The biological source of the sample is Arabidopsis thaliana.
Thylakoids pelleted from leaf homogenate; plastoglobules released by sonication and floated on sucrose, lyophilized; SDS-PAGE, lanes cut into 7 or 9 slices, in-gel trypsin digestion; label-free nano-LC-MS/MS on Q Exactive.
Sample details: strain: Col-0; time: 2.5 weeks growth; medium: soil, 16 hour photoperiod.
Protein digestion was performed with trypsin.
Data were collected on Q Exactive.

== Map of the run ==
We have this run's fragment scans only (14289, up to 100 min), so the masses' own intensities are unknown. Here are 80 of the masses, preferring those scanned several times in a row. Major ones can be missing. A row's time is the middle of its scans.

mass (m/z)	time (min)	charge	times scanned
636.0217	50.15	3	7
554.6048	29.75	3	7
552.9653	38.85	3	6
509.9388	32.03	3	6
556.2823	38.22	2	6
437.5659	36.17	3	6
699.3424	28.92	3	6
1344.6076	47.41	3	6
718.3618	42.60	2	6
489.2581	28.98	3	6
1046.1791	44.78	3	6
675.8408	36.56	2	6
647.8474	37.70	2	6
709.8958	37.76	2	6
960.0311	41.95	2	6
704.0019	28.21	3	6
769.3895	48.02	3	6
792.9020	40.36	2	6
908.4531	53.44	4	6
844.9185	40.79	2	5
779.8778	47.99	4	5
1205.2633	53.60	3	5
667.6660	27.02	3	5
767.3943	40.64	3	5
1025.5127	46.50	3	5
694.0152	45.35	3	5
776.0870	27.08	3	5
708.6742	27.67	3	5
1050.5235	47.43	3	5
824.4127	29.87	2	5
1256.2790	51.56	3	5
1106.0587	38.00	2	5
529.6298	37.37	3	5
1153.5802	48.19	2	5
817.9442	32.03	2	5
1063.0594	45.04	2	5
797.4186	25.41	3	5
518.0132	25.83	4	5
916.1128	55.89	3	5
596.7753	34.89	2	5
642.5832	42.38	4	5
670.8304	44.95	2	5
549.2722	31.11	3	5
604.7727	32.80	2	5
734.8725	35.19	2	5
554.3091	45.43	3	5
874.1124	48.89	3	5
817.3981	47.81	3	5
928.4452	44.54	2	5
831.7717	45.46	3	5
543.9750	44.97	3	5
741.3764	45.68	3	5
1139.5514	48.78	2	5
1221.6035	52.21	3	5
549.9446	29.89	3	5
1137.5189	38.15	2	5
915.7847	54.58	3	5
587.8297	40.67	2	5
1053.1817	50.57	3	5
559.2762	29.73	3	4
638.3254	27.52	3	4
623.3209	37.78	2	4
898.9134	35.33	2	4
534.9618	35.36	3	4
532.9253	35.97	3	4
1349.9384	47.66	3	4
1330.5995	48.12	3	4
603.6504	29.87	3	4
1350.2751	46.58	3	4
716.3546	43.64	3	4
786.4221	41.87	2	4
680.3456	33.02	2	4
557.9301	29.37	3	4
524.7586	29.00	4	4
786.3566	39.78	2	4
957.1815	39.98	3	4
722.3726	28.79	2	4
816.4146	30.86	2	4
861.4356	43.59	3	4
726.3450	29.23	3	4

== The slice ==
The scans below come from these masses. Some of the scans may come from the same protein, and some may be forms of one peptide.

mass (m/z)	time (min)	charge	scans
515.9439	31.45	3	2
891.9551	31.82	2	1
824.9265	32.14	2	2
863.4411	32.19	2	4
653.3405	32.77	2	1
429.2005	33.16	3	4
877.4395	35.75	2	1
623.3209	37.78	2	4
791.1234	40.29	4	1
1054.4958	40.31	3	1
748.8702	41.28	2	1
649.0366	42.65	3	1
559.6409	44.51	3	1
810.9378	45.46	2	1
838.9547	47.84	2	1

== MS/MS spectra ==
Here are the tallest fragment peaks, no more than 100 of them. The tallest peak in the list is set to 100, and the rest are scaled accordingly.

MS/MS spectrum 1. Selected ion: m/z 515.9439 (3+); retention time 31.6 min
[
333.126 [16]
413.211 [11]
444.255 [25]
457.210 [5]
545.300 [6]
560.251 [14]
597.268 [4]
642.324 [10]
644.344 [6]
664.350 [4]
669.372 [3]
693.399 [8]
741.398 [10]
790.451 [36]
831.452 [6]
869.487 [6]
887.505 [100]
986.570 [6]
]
Labelled peaks: 693.399 = y5; 790.451 = y6; 887.505 = y7; 444.255 = y7++; 986.570 = y8; 413.211 = b4; 560.251 = b5; 869.487 = y7-H2O; 333.126 = int. ANM[Oxidation]; 457.210 = int. PPFD; 642.324 = int. PPFDK[Carbamidomethyl]; 644.344 = int. PFDK[Carbamidomethyl]V; 741.398 = int. PPFDK[Carbamidomethyl]V
Peptide: NIANM[Oxidation]VPPFDK[Carbamidomethyl]VK
Conf.: 0.35
Protein: Beta carbonic anhydrase 1, chloroplastic (BCA1, P27140) (or a close relative), if the peptide is right

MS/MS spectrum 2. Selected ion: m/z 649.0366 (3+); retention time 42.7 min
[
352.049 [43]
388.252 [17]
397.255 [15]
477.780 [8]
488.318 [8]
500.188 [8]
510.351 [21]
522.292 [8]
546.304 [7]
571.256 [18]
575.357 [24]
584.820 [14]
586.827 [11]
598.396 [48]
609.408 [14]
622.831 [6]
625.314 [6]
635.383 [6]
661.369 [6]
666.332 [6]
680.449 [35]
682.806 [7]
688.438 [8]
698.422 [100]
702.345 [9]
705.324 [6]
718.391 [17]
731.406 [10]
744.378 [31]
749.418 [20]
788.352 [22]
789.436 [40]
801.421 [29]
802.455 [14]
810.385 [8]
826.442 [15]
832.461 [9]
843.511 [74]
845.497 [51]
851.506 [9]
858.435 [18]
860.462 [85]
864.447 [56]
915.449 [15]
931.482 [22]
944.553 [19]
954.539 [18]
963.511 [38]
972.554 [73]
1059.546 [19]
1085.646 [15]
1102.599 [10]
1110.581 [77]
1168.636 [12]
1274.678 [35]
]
Labelled peaks: 397.255 = y3; 609.408 = y5; 680.449 = y6; 843.511 = y7; 972.554 = y8; 1085.646 = y9; 749.418 = y15++; 661.369 = b6; 718.391 = b7; 789.436 = b8; 860.462 = b9; 1102.599 = b11; 954.539 = y8-H2O; 477.780 = y8-H2O++
Peptide: VK[Carbamidomethyl]YGGVGAAIEYAVLHLK
Conf.: 0.50
Competing matches: [Carbamidomethyl]-VKYGGVGAAIEYAVLHLK (0.20)
Localization is not certain.
Protein: Beta carbonic anhydrase 1, chloroplastic (BCA1, P27140), if the peptide is right

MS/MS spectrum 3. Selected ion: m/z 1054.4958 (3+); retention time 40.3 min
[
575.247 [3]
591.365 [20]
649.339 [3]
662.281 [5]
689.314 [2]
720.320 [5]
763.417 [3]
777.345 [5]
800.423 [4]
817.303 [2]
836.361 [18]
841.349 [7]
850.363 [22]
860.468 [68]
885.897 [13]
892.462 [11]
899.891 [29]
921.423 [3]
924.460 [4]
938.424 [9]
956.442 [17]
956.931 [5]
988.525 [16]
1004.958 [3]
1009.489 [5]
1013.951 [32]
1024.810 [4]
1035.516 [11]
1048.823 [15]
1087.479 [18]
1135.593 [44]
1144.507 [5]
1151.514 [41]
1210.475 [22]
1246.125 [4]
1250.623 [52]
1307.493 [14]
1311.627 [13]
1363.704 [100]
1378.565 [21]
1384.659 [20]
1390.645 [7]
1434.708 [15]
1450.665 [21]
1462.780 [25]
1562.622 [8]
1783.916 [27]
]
Labelled peaks: 591.365 = y5; 763.417 = y7; 860.468 = y8; 988.525 = y9; 1135.593 = y10; 1250.623 = y11; 1363.704 = y12; 1462.780 = y13; 800.423 = y14++; 1783.916 = y16; 892.462 = y16++; 1378.565 = b12; 850.363 = b15++; 899.891 = b16++; 956.442 = b17++; 1013.951 = b18++; 1087.479 = b19++; 1151.514 = b20++; 841.349 = b15-H2O++; 1004.958 = b18-H2O++; 1048.823 = precursor-NH3+++
Peptide: YM[Oxidation]VFACSDSRVCPSHVLDFQPGDAFVVR
Conf.: 0.90
Protein: Beta carbonic anhydrase 1, chloroplastic (BCA1, P27140)

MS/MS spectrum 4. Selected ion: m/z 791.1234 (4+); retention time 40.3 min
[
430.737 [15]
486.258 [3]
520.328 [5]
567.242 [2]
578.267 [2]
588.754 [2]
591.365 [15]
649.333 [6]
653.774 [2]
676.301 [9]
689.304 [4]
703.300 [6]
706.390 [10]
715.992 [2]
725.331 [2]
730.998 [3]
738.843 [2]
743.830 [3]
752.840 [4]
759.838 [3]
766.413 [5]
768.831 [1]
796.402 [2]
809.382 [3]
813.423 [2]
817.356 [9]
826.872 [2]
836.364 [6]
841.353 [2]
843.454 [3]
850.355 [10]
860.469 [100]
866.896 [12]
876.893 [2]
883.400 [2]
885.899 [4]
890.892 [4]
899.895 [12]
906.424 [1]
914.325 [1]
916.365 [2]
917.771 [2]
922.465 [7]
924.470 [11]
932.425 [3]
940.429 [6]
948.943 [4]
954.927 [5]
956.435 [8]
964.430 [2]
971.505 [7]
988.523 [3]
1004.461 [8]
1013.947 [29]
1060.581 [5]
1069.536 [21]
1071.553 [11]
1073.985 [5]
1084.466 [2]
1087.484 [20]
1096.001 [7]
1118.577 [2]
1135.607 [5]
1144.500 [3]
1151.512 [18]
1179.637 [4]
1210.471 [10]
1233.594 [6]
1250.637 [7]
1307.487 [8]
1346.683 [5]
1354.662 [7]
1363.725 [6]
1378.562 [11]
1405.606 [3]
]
The same neutral mass as scan 3, at another charge and at about the same time. Recurring here: scan 3's b19++, b20++, y5, y8, y9, y10, y11 and y12.
Labelled peaks: 520.328 = y4; 591.365 = y5; 706.390 = y6; 860.469 = y8; 430.737 = y8++; 988.523 = y9; 1135.607 = y10; 1250.637 = y11; 1363.725 = y12; 1071.553 = y19++; 588.754 = b10++; 1378.562 = b12; 850.355 = b15++; 567.242 = b15+++; 899.895 = b16++; 956.435 = b17++; 1013.947 = b18++; 676.301 = b18+++; 1087.484 = b19++; 725.331 = b19+++; 1151.512 = b20++; 843.454 = y8-NH3; 971.505 = y9-NH3; 486.258 = y9-NH3++; 1118.577 = y10-NH3; 1233.594 = y11-NH3; 1346.683 = y12-NH3; 841.353 = b15-H2O++; 890.892 = b16-H2O++; 649.333 = int. PSHVLD
Peptide: YM[Oxidation]VFACSDSRVCPSHVLDFQPGDAFVVR
Conf.: 0.90
Protein: Beta carbonic anhydrase 1, chloroplastic (BCA1, P27140)

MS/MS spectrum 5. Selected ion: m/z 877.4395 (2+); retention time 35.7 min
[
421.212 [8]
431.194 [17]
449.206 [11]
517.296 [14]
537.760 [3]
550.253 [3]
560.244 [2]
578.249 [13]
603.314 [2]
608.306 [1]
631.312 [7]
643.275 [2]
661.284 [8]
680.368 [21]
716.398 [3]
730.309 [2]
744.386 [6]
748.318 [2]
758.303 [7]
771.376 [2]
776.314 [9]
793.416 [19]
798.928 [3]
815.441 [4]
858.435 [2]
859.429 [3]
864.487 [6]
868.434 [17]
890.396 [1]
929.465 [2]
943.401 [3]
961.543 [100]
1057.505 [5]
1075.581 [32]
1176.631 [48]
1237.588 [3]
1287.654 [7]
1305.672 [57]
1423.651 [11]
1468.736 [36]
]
Labelled peaks: 517.296 = y5; 680.368 = y6; 864.487 = y8; 961.543 = y9; 1075.581 = y10; 1176.631 = y11; 1305.672 = y12; 1468.736 = y13; 798.928 = y14++; 449.206 = b3; 578.249 = b4; 890.396 = b7; 537.760 = b9++; 1237.588 = b10; 1423.651 = b12; 1287.654 = y12-H2O; 431.194 = b3-H2O; 560.244 = b4-H2O; 661.284 = b5-H2O; 776.314 = b6-NH3; 943.401 = b8-H2O; 1057.505 = b9-NH3; 421.212 = a3; 550.253 = a4; 868.434 = precursor-H2O++; 631.312 = int. PALYGE
Peptide: [Formyl]-EKYETNPALYGELAK
Conf.: 0.60
Competing matches: EK[Formyl]YETNPALYGELAK (0.25)
Localization is not certain.
Protein: Beta carbonic anhydrase 1, chloroplastic (BCA1, P27140) (or a close relative)

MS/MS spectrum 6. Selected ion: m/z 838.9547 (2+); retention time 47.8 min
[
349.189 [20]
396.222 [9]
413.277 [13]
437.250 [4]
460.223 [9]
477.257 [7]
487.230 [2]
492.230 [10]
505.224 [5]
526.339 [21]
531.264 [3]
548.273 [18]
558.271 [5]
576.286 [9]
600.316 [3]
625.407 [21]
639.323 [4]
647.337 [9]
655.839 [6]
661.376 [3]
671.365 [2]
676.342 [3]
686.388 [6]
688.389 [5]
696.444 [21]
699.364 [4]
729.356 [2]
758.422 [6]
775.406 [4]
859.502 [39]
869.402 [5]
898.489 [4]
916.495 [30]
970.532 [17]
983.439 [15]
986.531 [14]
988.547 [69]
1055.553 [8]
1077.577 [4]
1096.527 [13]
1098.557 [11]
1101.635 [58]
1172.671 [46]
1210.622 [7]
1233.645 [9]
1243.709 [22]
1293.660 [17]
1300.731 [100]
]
Labelled peaks: 526.339 = y4; 625.407 = y5; 696.444 = y6; 859.502 = y7; 988.547 = y8; 1101.635 = y9; 1172.671 = y10; 1243.709 = y11; 1300.731 = y12; 576.286 = b7; 396.222 = y3-NH3; 970.532 = y8-H2O; 487.230 = b6-H2O; 558.271 = b7-H2O; 437.250 = int. AVLH[Oxidation]
Peptide: YGGVGAAIEYAVLH[Oxidation]LK
Conf.: 0.45
Protein: Beta carbonic anhydrase 1, chloroplastic (BCA1, P27140), if the peptide is right

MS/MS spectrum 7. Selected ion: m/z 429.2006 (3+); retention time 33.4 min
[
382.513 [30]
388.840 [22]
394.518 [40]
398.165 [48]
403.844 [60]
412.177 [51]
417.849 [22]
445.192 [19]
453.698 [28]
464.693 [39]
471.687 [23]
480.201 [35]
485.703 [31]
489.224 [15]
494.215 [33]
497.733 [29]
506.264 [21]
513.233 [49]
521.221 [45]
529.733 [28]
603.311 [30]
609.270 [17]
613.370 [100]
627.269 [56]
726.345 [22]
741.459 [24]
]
Labelled peaks: 627.269 = y5; 726.345 = y6; 494.215 = y8++; 529.733 = y9++; 609.270 = y5-H2O; 485.703 = y8-NH3++; 497.733 = y9-CH4SO++; 521.221 = y9-NH3++
Peptide: NIANM[Oxidation]VPPFDK, carrying an aluminium ion in place of three protons (+23.958 Da) at an undetermined site
Conf.: 0.40
Protein: Beta carbonic anhydrase 1, chloroplastic (BCA1, P27140) (or a close relative), if the peptide is right

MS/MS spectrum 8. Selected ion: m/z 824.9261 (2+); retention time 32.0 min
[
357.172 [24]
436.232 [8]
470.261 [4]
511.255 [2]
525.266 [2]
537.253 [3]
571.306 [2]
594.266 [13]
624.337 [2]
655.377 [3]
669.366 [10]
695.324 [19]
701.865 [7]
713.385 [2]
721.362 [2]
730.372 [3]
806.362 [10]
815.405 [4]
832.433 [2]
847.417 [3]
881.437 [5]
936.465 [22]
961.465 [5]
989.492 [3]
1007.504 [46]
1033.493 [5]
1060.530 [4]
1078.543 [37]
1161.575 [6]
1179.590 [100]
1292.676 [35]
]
Labelled peaks: 537.253 = y5; 695.324 = y7; 936.465 = y9; 1007.504 = y10; 1078.543 = y11; 1179.590 = y12; 1292.676 = y13; 470.261 = b4; 571.306 = b5; 713.385 = b7; 806.362 = y8-NH3; 989.492 = y10-H2O; 1060.530 = y11-H2O; 1161.575 = y12-H2O; 701.865 = y14-H2O++; 624.337 = b6-H2O
Peptide: VEQITAALQTGTSSDK
Conf.: 0.99
Protein: Beta carbonic anhydrase 1, chloroplastic (BCA1, P27140)

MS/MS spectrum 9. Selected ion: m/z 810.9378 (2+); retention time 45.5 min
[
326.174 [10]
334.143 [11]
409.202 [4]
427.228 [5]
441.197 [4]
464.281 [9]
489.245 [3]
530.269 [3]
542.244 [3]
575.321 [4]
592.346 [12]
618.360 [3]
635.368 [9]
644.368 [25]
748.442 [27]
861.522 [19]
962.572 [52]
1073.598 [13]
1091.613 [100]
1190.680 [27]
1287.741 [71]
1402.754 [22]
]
Labelled peaks: 464.281 = y4; 592.346 = y5; 748.442 = y6; 861.522 = y7; 962.572 = y8; 1091.613 = y9; 1190.680 = y10; 1287.741 = y11; 644.368 = y11++; 1402.754 = y12; 334.143 = b3; 530.269 = b5; 575.321 = y5-NH3; 1073.598 = y9-H2O; 635.368 = y11-H2O++; 326.174 = int. PVE; 441.197 = int. DPVE; 489.245 = int. K[Formyl]QGF
Peptide: AFDPVETIK[Formyl]QGFIK
Conf.: 0.90
Protein: Beta carbonic anhydrase 1, chloroplastic (BCA1, P27140)

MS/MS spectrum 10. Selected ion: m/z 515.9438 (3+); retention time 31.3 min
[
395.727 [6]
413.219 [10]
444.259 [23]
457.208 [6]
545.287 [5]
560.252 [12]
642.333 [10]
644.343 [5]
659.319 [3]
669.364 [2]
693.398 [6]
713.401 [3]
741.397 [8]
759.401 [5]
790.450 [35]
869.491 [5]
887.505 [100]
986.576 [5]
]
Labelled peaks: 693.398 = y5; 790.450 = y6; 395.727 = y6++; 887.505 = y7; 444.259 = y7++; 986.576 = y8; 413.219 = b4; 560.252 = b5; 659.319 = b6; 869.491 = y7-H2O; 642.333 = int. PPFDK[Carbamidomethyl]; 644.343 = int. PFDK[Carbamidomethyl]V; 741.397 = int. PPFDK[Carbamidomethyl]V
Peptide: NIANM[Oxidation]VPPFDK[Carbamidomethyl]VK
Conf.: 0.35
Protein: Beta carbonic anhydrase 1, chloroplastic (BCA1, P27140) (or a close relative), if the peptide is right

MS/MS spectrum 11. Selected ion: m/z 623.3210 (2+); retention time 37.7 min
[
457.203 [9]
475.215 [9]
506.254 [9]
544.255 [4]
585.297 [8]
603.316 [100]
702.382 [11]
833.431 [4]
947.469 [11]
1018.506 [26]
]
Labelled peaks: 506.254 = y4; 603.316 = y5; 702.382 = y6; 833.431 = y7; 947.469 = y8; 1018.506 = y9; 544.255 = b5; 585.297 = y5-H2O
Peptide: NIANMVPPFDK
Conf.: 0.99
Protein: Beta carbonic anhydrase 1, chloroplastic (BCA1, P27140) (or a close relative)

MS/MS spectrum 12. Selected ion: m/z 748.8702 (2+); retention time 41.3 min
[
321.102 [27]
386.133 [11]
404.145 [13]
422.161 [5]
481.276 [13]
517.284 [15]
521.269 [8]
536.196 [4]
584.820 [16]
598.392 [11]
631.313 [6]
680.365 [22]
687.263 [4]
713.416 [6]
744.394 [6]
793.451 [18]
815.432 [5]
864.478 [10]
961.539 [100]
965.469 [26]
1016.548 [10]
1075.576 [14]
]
Labelled peaks: 680.365 = y6; 793.451 = y7; 864.478 = y8; 961.539 = y9; 481.276 = y9++; 1075.576 = y10; 321.102 = b2; 422.161 = b3; 536.196 = b4; 404.145 = b3-H2O; 687.263 = b6-NH3; 631.313 = int. PALYGE
Peptide: [Formyl]-YETNPALYGELAK
Conf.: 0.80
Competing matches: YET[Formyl]NPALYGELAK (0.05)
Localization is not certain.
Protein: Beta carbonic anhydrase 1, chloroplastic (BCA1, P27140) (or a close relative)

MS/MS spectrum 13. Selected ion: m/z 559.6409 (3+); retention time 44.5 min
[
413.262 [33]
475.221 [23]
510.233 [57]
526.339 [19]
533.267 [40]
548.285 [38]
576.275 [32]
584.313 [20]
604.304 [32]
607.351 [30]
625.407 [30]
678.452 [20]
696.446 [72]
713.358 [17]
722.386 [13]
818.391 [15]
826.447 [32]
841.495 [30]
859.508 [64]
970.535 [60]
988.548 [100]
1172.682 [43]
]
Labelled peaks: 526.339 = y4; 625.407 = y5; 696.446 = y6; 859.508 = y7; 988.548 = y8; 1172.682 = y10; 576.275 = b7; 818.391 = b9; 970.535 = y8-H2O; 548.285 = a7
Peptide: YGGVGAAIEYAVLH[Oxidation]LK
Conf.: 0.35
Protein: Beta carbonic anhydrase 1, chloroplastic (BCA1, P27140), if the peptide is right

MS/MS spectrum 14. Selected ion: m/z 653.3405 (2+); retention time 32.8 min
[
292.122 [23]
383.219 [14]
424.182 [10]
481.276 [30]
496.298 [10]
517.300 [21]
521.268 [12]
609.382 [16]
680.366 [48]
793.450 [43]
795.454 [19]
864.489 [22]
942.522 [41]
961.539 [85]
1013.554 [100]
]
Labelled peaks: 517.300 = y5; 680.366 = y6; 793.450 = y7; 864.489 = y8; 961.539 = y9; 481.276 = y9++; 424.182 = b4-H2O
Peptide: ETNPALYGELAK
Conf.: 0.90
Protein: Beta carbonic anhydrase 1, chloroplastic (BCA1, P27140) (or a close relative)

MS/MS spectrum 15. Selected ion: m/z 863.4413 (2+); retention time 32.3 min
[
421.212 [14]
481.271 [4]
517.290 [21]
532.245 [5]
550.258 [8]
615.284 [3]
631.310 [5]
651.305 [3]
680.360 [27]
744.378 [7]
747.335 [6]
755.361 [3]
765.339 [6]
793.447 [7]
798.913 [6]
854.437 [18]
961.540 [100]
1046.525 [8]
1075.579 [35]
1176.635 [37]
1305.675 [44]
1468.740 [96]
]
Against scan 14, the neutral mass is about 420.20 Da heavier. Recurring here: scan 14's y5, y6, y7, y9 and y9++.
Labelled peaks: 517.290 = y5; 680.360 = y6; 793.447 = y7; 961.540 = y9; 481.271 = y9++; 1075.579 = y10; 1176.635 = y11; 1305.675 = y12; 1468.740 = y13; 798.913 = y14++; 421.212 = b3; 550.258 = b4; 651.305 = b5; 765.339 = b6; 1046.525 = b9; 532.245 = b4-H2O; 747.335 = b6-H2O; 854.437 = precursor-H2O++; 631.310 = int. PALYGE
Peptide: EKYETNPALYGELAK
Conf.: 0.99
Protein: Beta carbonic anhydrase 1, chloroplastic (BCA1, P27140) (or a close relative)

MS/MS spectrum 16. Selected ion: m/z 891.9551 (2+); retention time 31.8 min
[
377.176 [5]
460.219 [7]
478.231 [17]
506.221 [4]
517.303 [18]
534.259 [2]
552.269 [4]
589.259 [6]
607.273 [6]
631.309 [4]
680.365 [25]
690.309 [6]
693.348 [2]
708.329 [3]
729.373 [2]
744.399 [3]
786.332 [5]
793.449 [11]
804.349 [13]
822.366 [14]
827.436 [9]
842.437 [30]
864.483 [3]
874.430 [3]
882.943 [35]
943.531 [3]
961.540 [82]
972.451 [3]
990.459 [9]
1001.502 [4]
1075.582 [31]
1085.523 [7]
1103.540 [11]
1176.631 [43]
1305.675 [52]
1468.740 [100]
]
Against scan 15, this peptide measures about 57.03 Da heavier. Recurring here: scan 15's y5, y6, y7, y9, y10, y11, y12 and y13. Shifted by that mass: that scan's b3 to 478.231, b4 to 607.273, b5 to 708.329, b6 to 822.366, b9 to 1103.540.
Labelled peaks: 517.303 = y5; 680.365 = y6; 793.449 = y7; 864.483 = y8; 961.540 = y9; 1075.582 = y10; 1176.631 = y11; 1305.675 = y12; 1468.740 = y13; 827.436 = y14++; 478.231 = b3; 607.273 = b4; 708.329 = b5; 822.366 = b6; 990.459 = b8; 1103.540 = b9; 552.269 = b9++; 943.531 = y9-H2O; 589.259 = b4-H2O; 690.309 = b5-H2O; 804.349 = b6-H2O; 972.451 = b8-H2O; 1085.523 = b9-H2O; 882.943 = precursor-H2O++; 631.309 = int. PALYGE
Peptide: EK[Carbamidomethyl]YETNPALYGELAK
Conf.: 0.70
Protein: Beta carbonic anhydrase 1, chloroplastic (BCA1, P27140) (or a close relative), if the peptide is right

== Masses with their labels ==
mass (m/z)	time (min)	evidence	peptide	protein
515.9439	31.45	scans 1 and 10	NIANM[Oxidation]VPPFDK[Carbamidomethyl]VK (only a guess)	BCA1 (or a close relative), if the peptide is right
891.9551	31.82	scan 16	EK[Carbamidomethyl]YETNPALYGELAK (uncertain)	BCA1 (or a close relative), if the peptide is right
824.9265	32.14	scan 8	VEQITAALQTGTSSDK	BCA1
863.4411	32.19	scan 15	EKYETNPALYGELAK	BCA1 (or a close relative)
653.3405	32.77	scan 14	ETNPALYGELAK	BCA1 (or a close relative)
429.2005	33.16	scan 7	NIANM[Oxidation]VPPFDK with an aluminium ion in place of three protons (+23.958 Da); the site is not settled (only a guess)	BCA1 (or a close relative), if the peptide is right
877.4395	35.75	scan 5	[Formyl]-EKYETNPALYGELAK (site uncertain)	BCA1 (or a close relative)
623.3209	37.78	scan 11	NIANMVPPFDK	BCA1 (or a close relative)
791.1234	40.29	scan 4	YM[Oxidation]VFACSDSRVCPSHVLDFQPGDAFVVR	BCA1
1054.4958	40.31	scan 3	YM[Oxidation]VFACSDSRVCPSHVLDFQPGDAFVVR	BCA1
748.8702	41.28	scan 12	[Formyl]-YETNPALYGELAK (site uncertain)	BCA1 (or a close relative)
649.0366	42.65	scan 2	VK[Carbamidomethyl]YGGVGAAIEYAVLHLK (uncertain)	BCA1, if the peptide is right
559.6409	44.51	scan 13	YGGVGAAIEYAVLH[Oxidation]LK (only a guess)	BCA1, if the peptide is right
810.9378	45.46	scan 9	AFDPVETIK[Formyl]QGFIK	BCA1
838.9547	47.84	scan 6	YGGVGAAIEYAVLH[Oxidation]LK (only a guess)	BCA1, if the peptide is right

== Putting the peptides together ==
- Scans 3, 4, 5, 8, 9, 11, 12, 14 and 15: 7 peptides of Beta carbonic anhydrase 1, chloroplastic (BCA1, P27140). These scans cover residues 108-123, 125-138, 142-156 and 162-200 of its 347 residues. 4 of the peptides could also come from a close relative. Scans 1, 2, 6, 7, 10, 13 and 16 may belong here too.